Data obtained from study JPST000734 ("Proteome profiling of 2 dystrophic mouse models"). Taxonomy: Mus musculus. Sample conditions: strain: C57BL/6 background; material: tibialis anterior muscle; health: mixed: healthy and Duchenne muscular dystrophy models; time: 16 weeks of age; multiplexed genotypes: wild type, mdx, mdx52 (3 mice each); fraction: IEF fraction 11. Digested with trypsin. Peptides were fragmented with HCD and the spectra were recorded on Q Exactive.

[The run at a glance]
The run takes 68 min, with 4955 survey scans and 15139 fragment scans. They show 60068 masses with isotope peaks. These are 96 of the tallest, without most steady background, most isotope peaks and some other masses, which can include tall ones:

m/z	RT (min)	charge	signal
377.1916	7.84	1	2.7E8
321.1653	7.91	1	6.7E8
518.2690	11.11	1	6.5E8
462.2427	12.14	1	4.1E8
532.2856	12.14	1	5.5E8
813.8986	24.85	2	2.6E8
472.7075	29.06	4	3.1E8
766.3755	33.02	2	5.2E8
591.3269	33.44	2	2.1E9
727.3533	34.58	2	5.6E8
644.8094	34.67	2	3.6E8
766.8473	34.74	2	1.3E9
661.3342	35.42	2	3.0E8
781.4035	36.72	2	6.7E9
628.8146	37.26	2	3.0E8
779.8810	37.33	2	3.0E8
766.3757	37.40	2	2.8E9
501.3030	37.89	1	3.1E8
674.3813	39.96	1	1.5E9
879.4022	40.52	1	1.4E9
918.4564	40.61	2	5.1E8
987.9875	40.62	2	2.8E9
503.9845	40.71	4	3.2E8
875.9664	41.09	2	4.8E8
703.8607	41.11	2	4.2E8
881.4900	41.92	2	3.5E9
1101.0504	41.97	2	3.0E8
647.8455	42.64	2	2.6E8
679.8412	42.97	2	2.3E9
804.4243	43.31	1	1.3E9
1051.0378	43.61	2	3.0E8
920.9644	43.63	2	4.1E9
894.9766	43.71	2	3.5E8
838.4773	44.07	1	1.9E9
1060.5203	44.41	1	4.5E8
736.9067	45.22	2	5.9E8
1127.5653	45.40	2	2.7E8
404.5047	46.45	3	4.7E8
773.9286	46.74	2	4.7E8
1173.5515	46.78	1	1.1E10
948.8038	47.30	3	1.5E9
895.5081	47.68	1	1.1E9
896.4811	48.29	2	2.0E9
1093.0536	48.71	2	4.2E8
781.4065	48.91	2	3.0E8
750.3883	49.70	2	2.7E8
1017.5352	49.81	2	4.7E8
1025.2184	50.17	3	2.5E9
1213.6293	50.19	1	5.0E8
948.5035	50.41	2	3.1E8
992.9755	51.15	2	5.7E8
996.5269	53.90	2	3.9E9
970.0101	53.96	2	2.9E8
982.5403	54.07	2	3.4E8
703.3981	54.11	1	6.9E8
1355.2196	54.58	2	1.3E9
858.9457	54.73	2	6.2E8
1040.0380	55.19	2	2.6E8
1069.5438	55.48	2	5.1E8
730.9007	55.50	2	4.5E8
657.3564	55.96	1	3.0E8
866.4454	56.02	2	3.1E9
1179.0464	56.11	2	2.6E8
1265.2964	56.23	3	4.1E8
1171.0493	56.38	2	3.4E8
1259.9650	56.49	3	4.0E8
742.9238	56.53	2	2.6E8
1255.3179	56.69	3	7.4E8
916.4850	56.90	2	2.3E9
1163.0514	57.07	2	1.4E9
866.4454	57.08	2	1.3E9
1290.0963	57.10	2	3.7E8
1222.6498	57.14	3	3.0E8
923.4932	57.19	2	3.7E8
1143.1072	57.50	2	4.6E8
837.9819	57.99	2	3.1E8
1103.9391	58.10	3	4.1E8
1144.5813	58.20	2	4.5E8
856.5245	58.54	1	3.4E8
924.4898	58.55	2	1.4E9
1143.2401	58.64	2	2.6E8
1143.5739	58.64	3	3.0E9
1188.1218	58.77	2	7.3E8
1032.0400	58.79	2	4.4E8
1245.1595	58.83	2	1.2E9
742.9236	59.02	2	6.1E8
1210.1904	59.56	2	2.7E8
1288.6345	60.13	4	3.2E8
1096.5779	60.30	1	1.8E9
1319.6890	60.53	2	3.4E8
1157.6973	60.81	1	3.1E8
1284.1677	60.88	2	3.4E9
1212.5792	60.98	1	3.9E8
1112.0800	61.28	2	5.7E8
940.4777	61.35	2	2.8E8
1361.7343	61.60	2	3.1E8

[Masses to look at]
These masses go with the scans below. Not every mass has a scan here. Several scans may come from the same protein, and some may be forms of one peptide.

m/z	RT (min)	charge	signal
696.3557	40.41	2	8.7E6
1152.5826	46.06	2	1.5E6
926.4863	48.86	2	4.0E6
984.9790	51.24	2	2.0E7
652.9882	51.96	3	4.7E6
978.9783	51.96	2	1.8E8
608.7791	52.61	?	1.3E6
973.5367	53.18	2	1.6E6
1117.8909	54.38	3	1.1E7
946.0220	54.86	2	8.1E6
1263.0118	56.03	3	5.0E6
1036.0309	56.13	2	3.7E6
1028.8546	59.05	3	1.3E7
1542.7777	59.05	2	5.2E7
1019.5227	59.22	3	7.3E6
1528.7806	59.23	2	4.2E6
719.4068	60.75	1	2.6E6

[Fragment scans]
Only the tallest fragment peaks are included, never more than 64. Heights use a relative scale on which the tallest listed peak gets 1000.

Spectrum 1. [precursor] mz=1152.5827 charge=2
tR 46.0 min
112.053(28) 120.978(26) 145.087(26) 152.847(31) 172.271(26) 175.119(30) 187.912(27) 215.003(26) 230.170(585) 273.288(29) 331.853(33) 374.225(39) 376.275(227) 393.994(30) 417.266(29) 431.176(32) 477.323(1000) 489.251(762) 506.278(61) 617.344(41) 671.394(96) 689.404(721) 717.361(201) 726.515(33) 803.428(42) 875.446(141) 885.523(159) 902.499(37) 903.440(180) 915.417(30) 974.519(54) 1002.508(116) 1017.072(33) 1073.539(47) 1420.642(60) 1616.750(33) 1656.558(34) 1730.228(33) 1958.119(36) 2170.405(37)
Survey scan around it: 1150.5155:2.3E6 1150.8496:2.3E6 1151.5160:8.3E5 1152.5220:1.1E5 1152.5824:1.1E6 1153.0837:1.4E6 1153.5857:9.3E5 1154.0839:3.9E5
Rank 1: (+229.16)-GSDK(+100.02)WVAC(+57.02)GEPVPDTK(+229.16) [90%]
Annotation:
112.053(28) [unassigned] 120.978(26) [unassigned] 145.087(26) [unassigned] 152.847(31) [unassigned] 172.271(26) [unassigned] 175.119(30) [unassigned] 187.912(27) [unassigned] 215.003(26) [unassigned] 230.170(585) [tag ion] 273.288(29) [unassigned] 331.853(33) [unassigned] 374.225(39) [b2] 376.275(227) [y1] 393.994(30) [unassigned] 417.266(29) [unassigned] 431.176(32) [int SDK(+100.02)] 477.323(1000) [y2] 489.251(762) [b3] 506.278(61) [unassigned] 617.344(41) [unassigned] 671.394(96) [y4-H2O] 689.404(721) [y4] 717.361(201) [b4] 726.515(33) [unassigned] 803.428(42) [unassigned] 875.446(141) [a5] 885.523(159) [y6] 902.499(37) [unassigned] 903.440(180) [b5] 915.417(30) [unassigned] 974.519(54) [a6] 1002.508(116) [b6] 1017.072(33) [unassigned] 1073.539(47) [b7] 1420.642(60) [unassigned] 1616.750(33) [unassigned] 1656.558(34) [unassigned] 1730.228(33) [unassigned] 1958.119(36) [unassigned] 2170.405(37) [unassigned]

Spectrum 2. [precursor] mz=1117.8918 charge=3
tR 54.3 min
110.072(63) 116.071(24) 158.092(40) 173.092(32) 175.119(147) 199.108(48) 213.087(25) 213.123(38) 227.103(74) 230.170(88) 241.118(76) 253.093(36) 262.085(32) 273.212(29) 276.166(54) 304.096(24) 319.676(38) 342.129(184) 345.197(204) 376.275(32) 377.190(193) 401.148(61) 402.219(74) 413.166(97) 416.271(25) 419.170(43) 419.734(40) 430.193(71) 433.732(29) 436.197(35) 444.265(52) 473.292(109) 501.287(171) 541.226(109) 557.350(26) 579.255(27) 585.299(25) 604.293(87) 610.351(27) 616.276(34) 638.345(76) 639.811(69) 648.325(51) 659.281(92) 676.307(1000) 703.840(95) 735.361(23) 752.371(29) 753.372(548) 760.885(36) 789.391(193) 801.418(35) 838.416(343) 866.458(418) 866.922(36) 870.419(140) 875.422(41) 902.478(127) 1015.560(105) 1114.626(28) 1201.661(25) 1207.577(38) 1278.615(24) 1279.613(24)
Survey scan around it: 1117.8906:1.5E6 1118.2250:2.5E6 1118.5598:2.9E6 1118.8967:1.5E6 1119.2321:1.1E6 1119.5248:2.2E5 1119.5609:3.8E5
Rank 1: (+229.16)-DGVHDIPEDAQLETAENSSVIIIPE(+14.02)C(+57.02)TR [90%]
Annotation:
110.072(63) [H immonium] 116.071(24) [unassigned] 158.092(40) [y1-NH3] 173.092(32) [int TA] 175.119(147) [y1] 199.108(48) [int PE-CO] 213.087(25) [unassigned] 213.123(38) [int PE(+14.02)-CO] 227.103(74) [int PE] 230.170(88) [tag ion] 241.118(76) [int PE(+14.02)] 253.093(36) [int HD] 262.085(32) [int C(+57.02)T] 273.212(29) [unassigned] 276.166(54) [y2] 304.096(24) [int E(+14.02)C(+57.02)] 319.676(38) [b4^2+] 342.129(184) [int PED] 345.197(204) [b1] 376.275(32) [unassigned] 377.190(193) [b5^2+] 401.148(61) [int PE(+14.02)C(+57.02)] 402.219(74) [b2] 413.166(97) [int PEDA] 416.271(25) [unassigned] 419.170(43) [y3-NH3] 419.734(40) [unassigned] 430.193(71) [unassigned] 433.732(29) [b6^2+] 436.197(35) [y3] 444.265(52) [unassigned] 473.292(109) [a3] 501.287(171) [b3] 541.226(109) [int PEDAQ] 557.350(26) [unassigned] 579.255(27) [y4] 585.299(25) [unassigned] 604.293(87) [b9^2+] 610.351(27) [a4] 616.276(34) [unassigned] 638.345(76) [b4] 639.811(69) [b10^2+] 648.325(51) [unassigned] 659.281(92) [y5-NH3] 676.307(1000) [y5] 703.840(95) [b11^2+] 735.361(23) [b5-H2O] 752.371(29) [unassigned] 753.372(548) [b5] 760.885(36) [unassigned] 789.391(193) [y6] 801.418(35) [unassigned] 838.416(343) [unassigned] 866.458(418) [b6] 866.922(36) [b14-NH3^2+] 870.419(140) [unassigned] 875.422(41) [b14^2+] 902.478(127) [y7] 1015.560(105) [y8] 1114.626(28) [y9] 1201.661(25) [y10] 1207.577(38) [b9] 1278.615(24) [b10] 1279.613(24) [b10 isotope]

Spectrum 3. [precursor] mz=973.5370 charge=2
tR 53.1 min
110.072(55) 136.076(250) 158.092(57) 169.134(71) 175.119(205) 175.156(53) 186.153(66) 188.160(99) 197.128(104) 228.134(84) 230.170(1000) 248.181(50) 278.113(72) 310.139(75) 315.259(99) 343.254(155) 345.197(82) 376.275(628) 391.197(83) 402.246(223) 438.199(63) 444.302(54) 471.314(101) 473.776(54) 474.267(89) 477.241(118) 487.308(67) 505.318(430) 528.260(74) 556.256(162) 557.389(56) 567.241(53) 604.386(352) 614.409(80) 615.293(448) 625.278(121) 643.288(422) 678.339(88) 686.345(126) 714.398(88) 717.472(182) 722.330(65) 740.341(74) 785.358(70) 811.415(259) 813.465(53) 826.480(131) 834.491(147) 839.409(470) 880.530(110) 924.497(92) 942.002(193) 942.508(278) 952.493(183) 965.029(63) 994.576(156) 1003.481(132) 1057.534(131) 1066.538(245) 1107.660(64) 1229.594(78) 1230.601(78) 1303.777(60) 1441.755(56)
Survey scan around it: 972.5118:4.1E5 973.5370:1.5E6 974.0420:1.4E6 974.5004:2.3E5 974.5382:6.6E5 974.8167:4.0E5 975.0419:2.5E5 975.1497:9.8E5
Rank 1: (+229.16)-DD(-18.01)GGSPVINYIVEK(+229.16) [80%]
Annotation:
110.072(55) [unassigned] 136.076(250) [Y immonium] 158.092(57) [unassigned] 169.134(71) [int PV-CO] 175.119(205) [unassigned] 175.156(53) [unassigned] 186.153(66) [unassigned] 188.160(99) [unassigned] 197.128(104) [int PV] 228.134(84) [int IN] 230.170(1000) [tag ion] 248.181(50) [unassigned] 278.113(72) [int NY] 310.139(75) [unassigned] 315.259(99) [unassigned] 343.254(155) [unassigned] 345.197(82) [b1] 376.275(628) [y1] 391.197(83) [int INY] 402.246(223) [unassigned] 438.199(63) [unassigned] 444.302(54) [unassigned] 471.314(101) [unassigned] 473.776(54) [unassigned] 474.267(89) [unassigned] 477.241(118) [unassigned] 487.308(67) [y2-H2O] 505.318(430) [y2] 528.260(74) [a4] 556.256(162) [b4] 557.389(56) [unassigned] 567.241(53) [unassigned] 604.386(352) [y3] 614.409(80) [unassigned] 615.293(448) [a5] 625.278(121) [b5-H2O] 643.288(422) [b5] 678.339(88) [unassigned] 686.345(126) [unassigned] 714.398(88) [unassigned] 717.472(182) [y4] 722.330(65) [b6-H2O] 740.341(74) [b6] 785.358(70) [unassigned] 811.415(259) [a7] 813.465(53) [unassigned] 826.480(131) [unassigned] 834.491(147) [unassigned] 839.409(470) [b7] 880.530(110) [y5] 924.497(92) [a8] 942.002(193) [unassigned] 942.508(278) [unassigned] 952.493(183) [b8] 965.029(63) [parent-NH3^2+] 994.576(156) [y6] 1003.481(132) [unassigned] 1057.534(131) [unassigned] 1066.538(245) [b9] 1107.660(64) [y7] 1229.594(78) [b10] 1230.601(78) [b10 isotope] 1303.777(60) [y9] 1441.755(56) [b12]

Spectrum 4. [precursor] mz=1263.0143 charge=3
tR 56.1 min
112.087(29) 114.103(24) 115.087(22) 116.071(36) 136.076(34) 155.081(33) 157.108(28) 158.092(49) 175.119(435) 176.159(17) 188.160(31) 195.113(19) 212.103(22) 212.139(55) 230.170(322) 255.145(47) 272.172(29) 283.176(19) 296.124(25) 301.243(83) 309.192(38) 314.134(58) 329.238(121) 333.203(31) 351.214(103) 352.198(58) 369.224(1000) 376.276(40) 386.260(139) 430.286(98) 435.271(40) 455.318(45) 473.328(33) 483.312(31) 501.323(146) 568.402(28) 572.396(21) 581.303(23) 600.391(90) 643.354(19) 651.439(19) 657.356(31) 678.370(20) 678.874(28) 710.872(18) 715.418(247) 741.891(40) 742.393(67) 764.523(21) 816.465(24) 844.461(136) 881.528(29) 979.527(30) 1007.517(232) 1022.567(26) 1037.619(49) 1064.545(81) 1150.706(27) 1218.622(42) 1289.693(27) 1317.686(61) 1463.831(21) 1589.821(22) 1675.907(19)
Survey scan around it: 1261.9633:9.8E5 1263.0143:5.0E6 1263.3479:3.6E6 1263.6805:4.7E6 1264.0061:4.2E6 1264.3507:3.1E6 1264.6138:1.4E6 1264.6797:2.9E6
Rank 1: (+229.16)-VTAVN(+0.98)EYGPGVPTDIPK(+229.16)PVLASDPLSEPDPPR [99%]
Annotation:
112.087(29) [R-NH3 immonium] 114.103(24) [unassigned] 115.087(22) [unassigned] 116.071(36) [unassigned] 136.076(34) [Y immonium] 155.081(33) [int GP] 157.108(28) [y1-H2O] 158.092(49) [y1-NH3] 175.119(435) [y1] 176.159(17) [unassigned] 188.160(31) [unassigned] 195.113(19) [int PP] 212.103(22) [int GPG] 212.139(55) [unassigned] 230.170(322) [tag ion] 255.145(47) [y2-NH3] 272.172(29) [y2] 283.176(19) [unassigned] 296.124(25) [int PTD-H2O] 301.243(83) [a1] 309.192(38) [unassigned] 314.134(58) [int PTD] 329.238(121) [b1] 333.203(31) [unassigned] 351.214(103) [y3-H2O] 352.198(58) [y3-NH3] 369.224(1000) [y3] 376.276(40) [unassigned] 386.260(139) [unassigned] 430.286(98) [b2] 435.271(40) [unassigned] 455.318(45) [int PK(+229.16)] 473.328(33) [a3] 483.312(31) [b3-H2O] 501.323(146) [b3] 568.402(28) [int IPK(+229.16)] 572.396(21) [a4] 581.303(23) [y5] 600.391(90) [b4] 643.354(19) [unassigned] 651.439(19) [int PK(+229.16)PV] 657.356(31) [unassigned] 678.370(20) [unassigned] 678.874(28) [unassigned] 710.872(18) [unassigned] 715.418(247) [b5] 741.891(40) [unassigned] 742.393(67) [unassigned] 764.523(21) [int PK(+229.16)PVL] 816.465(24) [a6] 844.461(136) [b6] 881.528(29) [int PTDIPK(+229.16)] 979.527(30) [a7] 1007.517(232) [b7] 1022.567(26) [y17^2+] 1037.619(49) [unassigned] 1064.545(81) [b8] 1150.706(27) [unassigned] 1218.622(42) [b10] 1289.693(27) [a11] 1317.686(61) [b11] 1463.831(21) [unassigned] 1589.821(22) [y15] 1675.907(19) [unassigned]

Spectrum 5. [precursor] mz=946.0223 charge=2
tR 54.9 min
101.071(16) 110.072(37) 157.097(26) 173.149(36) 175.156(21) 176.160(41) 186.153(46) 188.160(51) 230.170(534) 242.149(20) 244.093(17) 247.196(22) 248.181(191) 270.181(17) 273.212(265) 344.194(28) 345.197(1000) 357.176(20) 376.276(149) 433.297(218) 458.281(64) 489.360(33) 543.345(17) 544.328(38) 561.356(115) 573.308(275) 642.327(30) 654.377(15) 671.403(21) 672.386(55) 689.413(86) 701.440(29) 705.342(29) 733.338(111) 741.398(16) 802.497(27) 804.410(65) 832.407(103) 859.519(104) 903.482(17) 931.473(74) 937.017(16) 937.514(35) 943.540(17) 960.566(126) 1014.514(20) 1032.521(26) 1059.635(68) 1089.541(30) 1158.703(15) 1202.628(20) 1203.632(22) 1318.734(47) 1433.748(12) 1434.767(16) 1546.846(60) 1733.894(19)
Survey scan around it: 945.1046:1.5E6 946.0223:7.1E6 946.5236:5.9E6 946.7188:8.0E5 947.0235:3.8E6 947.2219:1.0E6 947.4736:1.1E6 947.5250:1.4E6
Rank 1: (+229.16)-N(+0.98)LDC(+57.02)VVTGLQQGK(+229.16) [99%]
Annotation:
101.071(16) [Q immonium] 110.072(37) [unassigned] 157.097(26) [unassigned] 173.149(36) [unassigned] 175.156(21) [unassigned] 176.160(41) [unassigned] 186.153(46) [unassigned] 188.160(51) [unassigned] 230.170(534) [tag ion] 242.149(20) [int LQ] 244.093(17) [unassigned] 247.196(22) [unassigned] 248.181(191) [unassigned] 270.181(17) [unassigned] 273.212(265) [unassigned] 344.194(28) [unassigned] 345.197(1000) [b1] 357.176(20) [unassigned] 376.276(149) [y1] 433.297(218) [y2] 458.281(64) [b2] 489.360(33) [unassigned] 543.345(17) [y3-H2O] 544.328(38) [y3-NH3] 561.356(115) [y3] 573.308(275) [b3] 642.327(30) [unassigned] 654.377(15) [unassigned] 671.403(21) [y4-H2O] 672.386(55) [y4-NH3] 689.413(86) [y4] 701.440(29) [unassigned] 705.342(29) [a4] 733.338(111) [b4] 741.398(16) [unassigned] 802.497(27) [y5] 804.410(65) [a5] 832.407(103) [b5] 859.519(104) [y6] 903.482(17) [a6] 931.473(74) [b6] 937.017(16) [parent-H2O^2+] 937.514(35) [parent-NH3^2+] 943.540(17) [y7-NH3] 960.566(126) [y7] 1014.514(20) [b7-H2O] 1032.521(26) [b7] 1059.635(68) [y8] 1089.541(30) [b8] 1158.703(15) [y9] 1202.628(20) [b9] 1203.632(22) [b9 isotope] 1318.734(47) [y10] 1433.748(12) [y11] 1434.767(16) [unassigned] 1546.846(60) [y12] 1733.894(19) [unassigned]

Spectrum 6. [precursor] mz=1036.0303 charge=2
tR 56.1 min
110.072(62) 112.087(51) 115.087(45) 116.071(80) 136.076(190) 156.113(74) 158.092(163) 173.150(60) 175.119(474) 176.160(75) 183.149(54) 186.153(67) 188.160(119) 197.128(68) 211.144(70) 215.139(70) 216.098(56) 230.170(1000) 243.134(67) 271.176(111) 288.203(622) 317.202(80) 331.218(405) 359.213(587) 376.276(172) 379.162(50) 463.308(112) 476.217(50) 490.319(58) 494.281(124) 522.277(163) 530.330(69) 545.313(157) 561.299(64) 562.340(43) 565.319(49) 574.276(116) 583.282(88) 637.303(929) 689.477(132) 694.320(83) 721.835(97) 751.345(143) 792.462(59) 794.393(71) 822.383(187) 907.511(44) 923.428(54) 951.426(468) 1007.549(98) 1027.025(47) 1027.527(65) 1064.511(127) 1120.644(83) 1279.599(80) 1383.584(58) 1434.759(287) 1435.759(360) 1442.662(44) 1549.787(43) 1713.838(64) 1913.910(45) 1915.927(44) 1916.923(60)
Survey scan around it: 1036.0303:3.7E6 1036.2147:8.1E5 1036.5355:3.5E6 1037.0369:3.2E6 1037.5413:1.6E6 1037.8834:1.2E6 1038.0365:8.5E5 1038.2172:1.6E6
Rank 1: (+229.16)-EYDGGAEITNYVIELR [99%]
Annotation:
110.072(62) [unassigned] 112.087(51) [R-NH3 immonium] 115.087(45) [unassigned] 116.071(80) [unassigned] 136.076(190) [Y immonium] 156.113(74) [unassigned] 158.092(163) [y1-NH3] 173.150(60) [unassigned] 175.119(474) [y1] 176.160(75) [unassigned] 183.149(54) [unassigned] 186.153(67) [unassigned] 188.160(119) [unassigned] 197.128(68) [int IT-H2O] 211.144(70) [unassigned] 215.139(70) [int IT] 216.098(56) [int TN] 230.170(1000) [tag ion] 243.134(67) [int EI] 271.176(111) [y2-NH3] 288.203(622) [y2] 317.202(80) [unassigned] 331.218(405) [a1] 359.213(587) [b1] 376.276(172) [unassigned] 379.162(50) [int TNY] 463.308(112) [unassigned] 476.217(50) [unassigned] 490.319(58) [unassigned] 494.281(124) [a2] 522.277(163) [b2] 530.330(69) [y4] 545.313(157) [unassigned] 561.299(64) [unassigned] 562.340(43) [unassigned] 565.319(49) [unassigned] 574.276(116) [unassigned] 583.282(88) [unassigned] 637.303(929) [b3] 689.477(132) [unassigned] 694.320(83) [b4] 721.835(97) [unassigned] 751.345(143) [b5] 792.462(59) [y6] 794.393(71) [a6] 822.383(187) [b6] 907.511(44) [unassigned] 923.428(54) [a7] 951.426(468) [b7] 1007.549(98) [y8] 1027.025(47) [parent-H2O^2+] 1027.527(65) [parent-NH3^2+] 1064.511(127) [b8] 1120.644(83) [y9] 1279.599(80) [b10] 1383.584(58) [unassigned] 1434.759(287) [y13] 1435.759(360) [y13 isotope] 1442.662(44) [b11] 1549.787(43) [y14] 1713.838(64) [unassigned] 1913.910(45) [unassigned] 1915.927(44) [unassigned] 1916.923(60) [unassigned]

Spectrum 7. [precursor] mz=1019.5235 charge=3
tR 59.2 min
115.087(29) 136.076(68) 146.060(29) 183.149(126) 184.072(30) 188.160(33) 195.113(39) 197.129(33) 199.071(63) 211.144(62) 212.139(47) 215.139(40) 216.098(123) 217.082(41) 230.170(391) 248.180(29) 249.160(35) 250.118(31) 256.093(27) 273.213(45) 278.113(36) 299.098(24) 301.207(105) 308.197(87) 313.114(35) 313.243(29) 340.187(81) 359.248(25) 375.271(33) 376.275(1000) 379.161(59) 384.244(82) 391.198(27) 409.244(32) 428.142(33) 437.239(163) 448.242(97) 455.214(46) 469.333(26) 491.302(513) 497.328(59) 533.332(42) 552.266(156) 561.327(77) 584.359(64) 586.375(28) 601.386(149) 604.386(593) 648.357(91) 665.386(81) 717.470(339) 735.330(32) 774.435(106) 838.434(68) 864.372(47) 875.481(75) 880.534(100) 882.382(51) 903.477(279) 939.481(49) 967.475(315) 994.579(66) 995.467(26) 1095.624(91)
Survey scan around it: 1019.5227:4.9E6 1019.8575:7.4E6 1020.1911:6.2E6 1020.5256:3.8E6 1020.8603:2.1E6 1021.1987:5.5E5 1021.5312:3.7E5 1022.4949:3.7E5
Rank 1: (+229.16)-AM(+15.99)LSW(+3.99)EPPLEDGGSEITNYIIDK(+229.16) [90%]
Annotation:
115.087(29) [unassigned] 136.076(68) [Y immonium] 146.060(29) [unassigned] 183.149(126) [int PL-CO] 184.072(30) [unassigned] 188.160(33) [unassigned] 195.113(39) [int PP] 197.129(33) [int IT-H2O] 199.071(63) [int SE-H2O] 211.144(62) [int PL] 212.139(47) [unassigned] 215.139(40) [int IT] 216.098(123) [int TN] 217.082(41) [int SE] 230.170(391) [tag ion] 248.180(29) [unassigned] 249.160(35) [unassigned] 250.118(31) [int SW(+3.99)-CO] 256.093(27) [unassigned] 273.213(45) [a1] 278.113(36) [int SW(+3.99)] 299.098(24) [unassigned] 301.207(105) [b1] 308.197(87) [int PPL] 313.114(35) [unassigned] 313.243(29) [unassigned] 340.187(81) [int PLE] 359.248(25) [y1-NH3] 375.271(33) [unassigned] 376.275(1000) [y1] 379.161(59) [int TNY] 384.244(82) [b2-CH4SO] 391.198(27) [int LSW(+3.99)] 409.244(32) [unassigned] 428.142(33) [unassigned] 437.239(163) [int EPPL] 448.242(97) [b2] 455.214(46) [int PLED] 469.333(26) [unassigned] 491.302(513) [y2] 497.328(59) [b3-CH4SO] 533.332(42) [a3] 552.266(156) [int PPLED] 561.327(77) [b3] 584.359(64) [b4-CH4SO] 586.375(28) [y3-H2O] 601.386(149) [unassigned] 604.386(593) [y3] 648.357(91) [b4] 665.386(81) [unassigned] 717.470(339) [y4] 735.330(32) [unassigned] 774.435(106) [b5-CH4SO] 838.434(68) [b5] 864.372(47) [unassigned] 875.481(75) [unassigned] 880.534(100) [y5] 882.382(51) [unassigned] 903.477(279) [b6-CH4SO] 939.481(49) [y15-H2O^2+] 967.475(315) [b6] 994.579(66) [y6] 995.467(26) [unassigned] 1095.624(91) [y7]

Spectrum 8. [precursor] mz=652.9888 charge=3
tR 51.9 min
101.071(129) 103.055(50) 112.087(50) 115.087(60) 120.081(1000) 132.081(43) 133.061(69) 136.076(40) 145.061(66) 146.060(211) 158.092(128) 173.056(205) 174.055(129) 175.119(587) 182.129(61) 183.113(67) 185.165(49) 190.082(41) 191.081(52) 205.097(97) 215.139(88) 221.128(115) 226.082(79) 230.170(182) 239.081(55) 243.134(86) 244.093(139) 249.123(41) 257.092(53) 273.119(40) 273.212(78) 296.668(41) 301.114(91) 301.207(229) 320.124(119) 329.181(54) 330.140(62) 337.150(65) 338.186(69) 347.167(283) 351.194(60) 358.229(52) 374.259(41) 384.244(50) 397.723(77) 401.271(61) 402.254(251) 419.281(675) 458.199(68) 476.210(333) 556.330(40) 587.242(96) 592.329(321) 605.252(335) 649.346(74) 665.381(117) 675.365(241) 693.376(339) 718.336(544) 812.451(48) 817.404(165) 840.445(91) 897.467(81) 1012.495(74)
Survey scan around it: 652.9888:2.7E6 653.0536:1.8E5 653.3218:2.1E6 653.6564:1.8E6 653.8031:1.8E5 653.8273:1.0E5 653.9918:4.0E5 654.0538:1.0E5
Rank 1: (+229.16)-ATW(+3.99)TFGDQVLEEGDR [90%]
Annotation:
101.071(129) [Q immonium] 103.055(50) [unassigned] 112.087(50) [R-NH3 immonium] 115.087(60) [unassigned] 120.081(1000) [F immonium] 132.081(43) [unassigned] 133.061(69) [unassigned] 136.076(40) [unassigned] 145.061(66) [int GD-CO] 146.060(211) [unassigned] 158.092(128) [y1-NH3] 173.056(205) [int GD] 174.055(129) [unassigned] 175.119(587) [y1] 182.129(61) [unassigned] 183.113(67) [unassigned] 185.165(49) [unassigned] 190.082(41) [unassigned] 191.081(52) [unassigned] 205.097(97) [int FG] 215.139(88) [int LE-CO] 221.128(115) [int TF-CO] 226.082(79) [unassigned] 230.170(182) [tag ion] 239.081(55) [unassigned] 243.134(86) [int LE] 244.093(139) [int DQ] 249.123(41) [int TF] 257.092(53) [unassigned] 273.119(40) [y2-NH3] 273.212(78) [a1] 296.668(41) [unassigned] 301.114(91) [int GDQ] 301.207(229) [b1] 320.124(119) [int FGD] 329.181(54) [unassigned] 330.140(62) [y3-NH3] 337.150(65) [unassigned] 338.186(69) [unassigned] 347.167(283) [y3] 351.194(60) [unassigned] 358.229(52) [unassigned] 374.259(41) [a2] 384.244(50) [b2-H2O] 397.723(77) [unassigned] 401.271(61) [unassigned] 402.254(251) [b2] 419.281(675) [unassigned] 458.199(68) [y4-H2O] 476.210(333) [y4] 556.330(40) [unassigned] 587.242(96) [y5-H2O] 592.329(321) [b3] 605.252(335) [y5] 649.346(74) [unassigned] 665.381(117) [a4] 675.365(241) [b4-H2O] 693.376(339) [b4] 718.336(544) [y6] 812.451(48) [a5] 817.404(165) [y7] 840.445(91) [b5] 897.467(81) [b6] 1012.495(74) [b7]

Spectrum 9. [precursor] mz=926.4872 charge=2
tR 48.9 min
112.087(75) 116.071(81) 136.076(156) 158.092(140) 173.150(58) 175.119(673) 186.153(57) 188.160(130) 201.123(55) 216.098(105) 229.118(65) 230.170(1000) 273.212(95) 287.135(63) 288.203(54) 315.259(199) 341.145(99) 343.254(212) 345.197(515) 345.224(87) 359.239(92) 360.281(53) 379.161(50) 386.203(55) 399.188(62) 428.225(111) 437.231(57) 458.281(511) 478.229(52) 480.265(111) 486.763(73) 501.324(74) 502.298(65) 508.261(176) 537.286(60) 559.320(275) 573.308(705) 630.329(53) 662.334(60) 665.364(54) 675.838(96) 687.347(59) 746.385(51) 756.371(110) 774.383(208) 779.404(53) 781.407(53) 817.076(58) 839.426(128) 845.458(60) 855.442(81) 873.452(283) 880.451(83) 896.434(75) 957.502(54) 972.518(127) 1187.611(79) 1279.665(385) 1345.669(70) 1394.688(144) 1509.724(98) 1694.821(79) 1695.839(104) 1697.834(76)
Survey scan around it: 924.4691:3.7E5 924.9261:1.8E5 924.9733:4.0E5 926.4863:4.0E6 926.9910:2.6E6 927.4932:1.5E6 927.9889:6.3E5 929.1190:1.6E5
Rank 1: (+229.16)-LDDGGSVVTNYVVER [99%]
Annotation:
112.087(75) [R-NH3 immonium] 116.071(81) [unassigned] 136.076(156) [Y immonium] 158.092(140) [y1-NH3] 173.150(58) [unassigned] 175.119(673) [y1] 186.153(57) [unassigned] 188.160(130) [unassigned] 201.123(55) [int VT] 216.098(105) [int TN] 229.118(65) [int VE] 230.170(1000) [tag ion] 273.212(95) [unassigned] 287.135(63) [y2-NH3] 288.203(54) [unassigned] 315.259(199) [a1] 341.145(99) [unassigned] 343.254(212) [b1] 345.197(515) [unassigned] 345.224(87) [unassigned] 359.239(92) [unassigned] 360.281(53) [unassigned] 379.161(50) [int TNY] 386.203(55) [y3-NH3] 399.188(62) [unassigned] 428.225(111) [unassigned] 437.231(57) [unassigned] 458.281(511) [b2] 478.229(52) [int VTNY] 480.265(111) [unassigned] 486.763(73) [unassigned] 501.324(74) [unassigned] 502.298(65) [y4] 508.261(176) [unassigned] 537.286(60) [unassigned] 559.320(275) [unassigned] 573.308(705) [b3] 630.329(53) [b4] 662.334(60) [unassigned] 665.364(54) [y5] 675.838(96) [unassigned] 687.347(59) [b5] 746.385(51) [a6] 756.371(110) [b6-H2O] 774.383(208) [b6] 779.404(53) [y6] 781.407(53) [unassigned] 817.076(58) [unassigned] 839.426(128) [unassigned] 845.458(60) [a7] 855.442(81) [b7-H2O] 873.452(283) [b7] 880.451(83) [y7] 896.434(75) [unassigned] 957.502(54) [unassigned] 972.518(127) [b8] 1187.611(79) [b10] 1279.665(385) [y12] 1345.669(70) [unassigned] 1394.688(144) [y13] 1509.724(98) [y14] 1694.821(79) [unassigned] 1695.839(104) [unassigned] 1697.834(76) [unassigned]

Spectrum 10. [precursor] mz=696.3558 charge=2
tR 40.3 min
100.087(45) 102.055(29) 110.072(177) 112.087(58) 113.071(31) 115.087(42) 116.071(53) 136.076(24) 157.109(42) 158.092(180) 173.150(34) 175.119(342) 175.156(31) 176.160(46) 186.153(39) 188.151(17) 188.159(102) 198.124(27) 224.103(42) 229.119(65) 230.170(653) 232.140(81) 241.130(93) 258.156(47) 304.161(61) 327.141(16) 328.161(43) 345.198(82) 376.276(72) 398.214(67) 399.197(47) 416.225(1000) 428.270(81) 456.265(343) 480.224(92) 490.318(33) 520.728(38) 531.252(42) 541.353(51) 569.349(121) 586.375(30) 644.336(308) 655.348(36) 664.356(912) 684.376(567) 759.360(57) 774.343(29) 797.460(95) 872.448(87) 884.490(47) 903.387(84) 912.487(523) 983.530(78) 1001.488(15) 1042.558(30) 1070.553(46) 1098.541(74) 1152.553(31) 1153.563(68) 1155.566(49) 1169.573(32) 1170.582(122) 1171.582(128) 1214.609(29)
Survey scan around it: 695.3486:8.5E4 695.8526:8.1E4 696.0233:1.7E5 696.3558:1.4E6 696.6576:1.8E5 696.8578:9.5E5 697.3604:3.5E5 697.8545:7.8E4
Rank 1: (+229.16)-PEIDLDASM(+15.99)R [99%]
Annotation:
100.087(45) [unassigned] 102.055(29) [E immonium] 110.072(177) [unassigned] 112.087(58) [R-NH3 immonium] 113.071(31) [unassigned] 115.087(42) [unassigned] 116.071(53) [unassigned] 136.076(24) [unassigned] 157.109(42) [y1-H2O] 158.092(180) [y1-NH3] 173.150(34) [unassigned] 175.119(342) [y1] 175.156(31) [unassigned] 176.160(46) [unassigned] 186.153(39) [unassigned] 188.151(17) [unassigned] 188.159(102) [unassigned] 198.124(27) [unassigned] 224.103(42) [unassigned] 229.119(65) [unassigned] 230.170(653) [tag ion] 232.140(81) [unassigned] 241.130(93) [unassigned] 258.156(47) [y2-CH4SO] 304.161(61) [unassigned] 327.141(16) [unassigned] 328.161(43) [unassigned] 345.198(82) [unassigned] 376.276(72) [unassigned] 398.214(67) [unassigned] 399.197(47) [unassigned] 416.225(1000) [y4-CH4SO] 428.270(81) [a2] 456.265(343) [b2] 480.224(92) [y4] 490.318(33) [unassigned] 520.728(38) [unassigned] 531.252(42) [y5-CH4SO] 541.353(51) [a3] 569.349(121) [b3] 586.375(30) [unassigned] 644.336(308) [y6-CH4SO] 655.348(36) [unassigned] 664.356(912) [parent-CH4SO^2+] 684.376(567) [b4] 759.360(57) [y7-CH4SO] 774.343(29) [unassigned] 797.460(95) [b5] 872.448(87) [y8-CH4SO] 884.490(47) [a6] 903.387(84) [unassigned] 912.487(523) [b6] 983.530(78) [b7] 1001.488(15) [y9-CH4SO] 1042.558(30) [a8] 1070.553(46) [b8] 1098.541(74) [unassigned] 1152.553(31) [unassigned] 1153.563(68) [unassigned] 1155.566(49) [unassigned] 1169.573(32) [unassigned] 1170.582(122) [unassigned] 1171.582(128) [unassigned] 1214.609(29) [unassigned]

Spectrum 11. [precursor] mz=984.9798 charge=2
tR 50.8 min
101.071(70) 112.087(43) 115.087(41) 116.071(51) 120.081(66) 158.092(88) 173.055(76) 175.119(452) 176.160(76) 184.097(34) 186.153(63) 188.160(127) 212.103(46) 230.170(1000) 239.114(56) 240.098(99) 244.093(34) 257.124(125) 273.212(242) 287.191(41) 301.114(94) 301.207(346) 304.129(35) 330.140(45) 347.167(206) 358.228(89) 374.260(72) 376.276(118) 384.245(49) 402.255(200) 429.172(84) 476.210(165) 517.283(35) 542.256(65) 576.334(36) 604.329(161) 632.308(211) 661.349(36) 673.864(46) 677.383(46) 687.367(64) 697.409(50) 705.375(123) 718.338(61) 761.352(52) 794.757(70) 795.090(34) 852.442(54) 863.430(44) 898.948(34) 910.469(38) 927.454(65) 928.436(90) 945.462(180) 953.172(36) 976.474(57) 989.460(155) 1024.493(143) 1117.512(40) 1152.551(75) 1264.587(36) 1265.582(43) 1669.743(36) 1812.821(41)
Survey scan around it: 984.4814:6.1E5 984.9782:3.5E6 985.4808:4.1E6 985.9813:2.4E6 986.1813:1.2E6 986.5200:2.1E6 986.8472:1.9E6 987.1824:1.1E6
Compared with scan 8, the neutral mass is about 12.00 Da heavier. Recurring here: scan 8's b1, b2, y1, y3, y4 and y6. Shifted by that mass: scan 8's b3 to 604.33, b4 to 705.38, b5 to 852.44, b7 to 1024.49.
Rank 1: (+229.16)-ATW(+15.99)TFGDQVLEEGDR [90%]
Annotation:
101.071(70) [Q immonium] 112.087(43) [R-NH3 immonium] 115.087(41) [unassigned] 116.071(51) [unassigned] 120.081(66) [F immonium] 158.092(88) [y1-NH3] 173.055(76) [int GD] 175.119(452) [y1] 176.160(76) [unassigned] 184.097(34) [unassigned] 186.153(63) [unassigned] 188.160(127) [unassigned] 212.103(46) [unassigned] 230.170(1000) [tag ion] 239.114(56) [unassigned] 240.098(99) [unassigned] 244.093(34) [int DQ] 257.124(125) [unassigned] 273.212(242) [a1] 287.191(41) [unassigned] 301.114(94) [int GDQ] 301.207(346) [b1] 304.129(35) [int TW(+15.99)] 330.140(45) [y3-NH3] 347.167(206) [y3] 358.228(89) [unassigned] 374.260(72) [a2] 376.276(118) [unassigned] 384.245(49) [b2-H2O] 402.255(200) [b2] 429.172(84) [unassigned] 476.210(165) [y4] 517.283(35) [unassigned] 542.256(65) [unassigned] 576.334(36) [a3] 604.329(161) [b3] 632.308(211) [unassigned] 661.349(36) [unassigned] 673.864(46) [unassigned] 677.383(46) [a4] 687.367(64) [b4-H2O] 697.409(50) [unassigned] 705.375(123) [b4] 718.338(61) [y6] 761.352(52) [unassigned] 794.757(70) [unassigned] 795.090(34) [unassigned] 852.442(54) [b5] 863.430(44) [unassigned] 898.948(34) [unassigned] 910.469(38) [unassigned] 927.454(65) [y8-H2O] 928.436(90) [y8-NH3] 945.462(180) [y8] 953.172(36) [unassigned] 976.474(57) [unassigned] 989.460(155) [unassigned] 1024.493(143) [b7] 1117.512(40) [y10] 1152.551(75) [b8] 1264.587(36) [y11] 1265.582(43) [y11 isotope] 1669.743(36) [unassigned] 1812.821(41) [unassigned]

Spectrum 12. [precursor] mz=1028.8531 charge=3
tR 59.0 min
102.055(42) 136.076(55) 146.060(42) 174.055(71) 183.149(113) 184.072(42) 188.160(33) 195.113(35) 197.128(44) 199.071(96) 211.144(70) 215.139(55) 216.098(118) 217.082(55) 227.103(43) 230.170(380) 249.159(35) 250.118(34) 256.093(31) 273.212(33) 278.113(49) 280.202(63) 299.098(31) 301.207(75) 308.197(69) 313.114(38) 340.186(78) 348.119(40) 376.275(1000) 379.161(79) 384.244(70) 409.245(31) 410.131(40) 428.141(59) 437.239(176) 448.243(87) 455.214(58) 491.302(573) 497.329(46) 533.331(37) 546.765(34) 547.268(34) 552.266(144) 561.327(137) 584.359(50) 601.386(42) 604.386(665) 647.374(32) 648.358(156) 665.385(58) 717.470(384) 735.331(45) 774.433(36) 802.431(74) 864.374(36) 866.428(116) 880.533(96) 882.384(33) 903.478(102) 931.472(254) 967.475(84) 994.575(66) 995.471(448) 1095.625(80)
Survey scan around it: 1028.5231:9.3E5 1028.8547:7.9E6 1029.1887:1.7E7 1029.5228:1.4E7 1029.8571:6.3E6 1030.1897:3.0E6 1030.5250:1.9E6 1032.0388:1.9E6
Against scan 7, the neutral mass is about 27.99 Da heavier. Shared peaks include scan 7's b4, y1, y2, y3, y4, y5, y6 and y7. Moved by the same mass: that scan's b5 to 866.43, b6 to 995.47.
Rank 1: (+229.16)-AM(+15.99)LSW(+31.99)EPPLEDGGSEITNYIIDK(+229.16) [90%]
Annotation:
102.055(42) [E immonium] 136.076(55) [Y immonium] 146.060(42) [unassigned] 174.055(71) [unassigned] 183.149(113) [int PL-CO] 184.072(42) [unassigned] 188.160(33) [unassigned] 195.113(35) [int PP] 197.128(44) [int IT-H2O] 199.071(96) [int SE-H2O] 211.144(70) [int PL] 215.139(55) [int IT] 216.098(118) [int TN] 217.082(55) [int SE] 227.103(43) [int EP] 230.170(380) [tag ion] 249.159(35) [unassigned] 250.118(34) [int NY-CO] 256.093(31) [unassigned] 273.212(33) [a1] 278.113(49) [int NY] 280.202(63) [unassigned] 299.098(31) [unassigned] 301.207(75) [b1] 308.197(69) [int PPL] 313.114(38) [unassigned] 340.186(78) [int PLE] 348.119(40) [int W(+31.99)E] 376.275(1000) [y1] 379.161(79) [int TNY] 384.244(70) [b2-CH4SO] 409.245(31) [unassigned] 410.131(40) [unassigned] 428.141(59) [unassigned] 437.239(176) [int EPPL] 448.243(87) [b2] 455.214(58) [int PLED] 491.302(573) [y2] 497.329(46) [b3-CH4SO] 533.331(37) [a3] 546.765(34) [unassigned] 547.268(34) [unassigned] 552.266(144) [int PPLED] 561.327(137) [b3] 584.359(50) [b4-CH4SO] 601.386(42) [unassigned] 604.386(665) [y3] 647.374(32) [unassigned] 648.358(156) [b4] 665.385(58) [unassigned] 717.470(384) [y4] 735.331(45) [unassigned] 774.433(36) [unassigned] 802.431(74) [b5-CH4SO] 864.374(36) [unassigned] 866.428(116) [b5] 880.533(96) [y5] 882.384(33) [unassigned] 903.478(102) [unassigned] 931.472(254) [b6-CH4SO] 967.475(84) [a6] 994.575(66) [y6] 995.471(448) [b6] 1095.625(80) [y7]

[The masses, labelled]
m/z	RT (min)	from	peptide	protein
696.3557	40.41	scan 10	(+229.16)-PEIDLDASM(+15.99)R	Ttn
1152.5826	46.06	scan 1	(+229.16)-GSDK(+100.02)WVAC(+57.02)GEPVPDTK(+229.16)	Ttn
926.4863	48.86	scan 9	(+229.16)-LDDGGSVVTNYVVER	Ttn
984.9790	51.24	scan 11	(+229.16)-ATW(+15.99)TFGDQVLEEGDR	Ttn
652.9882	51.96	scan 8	(+229.16)-ATW(+3.99)TFGDQVLEEGDR	Ttn
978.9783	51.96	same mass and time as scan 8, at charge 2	(+229.16)-ATW(+3.99)TFGDQVLEEGDR	Ttn
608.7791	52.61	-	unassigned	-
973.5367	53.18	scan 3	(+229.16)-DD(-18.01)GGSPVINYIVEK(+229.16) (uncertain)	Ttn, if the peptide is right
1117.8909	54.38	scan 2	(+229.16)-DGVHDIPEDAQLETAENSSVIIIPE(+14.02)C(+57.02)TR	Ttn
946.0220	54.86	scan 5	(+229.16)-N(+0.98)LDC(+57.02)VVTGLQQGK(+229.16)	Ttn
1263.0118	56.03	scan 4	(+229.16)-VTAVN(+0.98)EYGPGVPTDIPK(+229.16)PVLASDPLSEPDPPR	Ttn
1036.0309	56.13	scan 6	(+229.16)-EYDGGAEITNYVIELR	Ttn
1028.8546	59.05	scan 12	(+229.16)-AM(+15.99)LSW(+31.99)EPPLEDGGSEITNYIIDK(+229.16)	Ttn
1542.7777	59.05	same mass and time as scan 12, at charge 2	(+229.16)-AM(+15.99)LSW(+31.99)EPPLEDGGSEITNYIIDK(+229.16)	Ttn
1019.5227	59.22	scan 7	(+229.16)-AM(+15.99)LSW(+3.99)EPPLEDGGSEITNYIIDK(+229.16)	Ttn
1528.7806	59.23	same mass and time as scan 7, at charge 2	(+229.16)-AM(+15.99)LSW(+3.99)EPPLEDGGSEITNYIIDK(+229.16)	Ttn
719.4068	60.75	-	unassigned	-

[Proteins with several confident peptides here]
- Scans 1, 2, 4, 5, 6, 7, 8, 9, 10, 11 and 12: 9 peptides of Titin (Ttn, A2ASS6). These scans cover residues 15004-15019, 15215-15229, 15419-15434, 17645-17672, 19123-19137, 19253-19265, 20393-20402, 20561-20592 and 21194-21216 of its 35213 residues. Scan 3 may belong here too.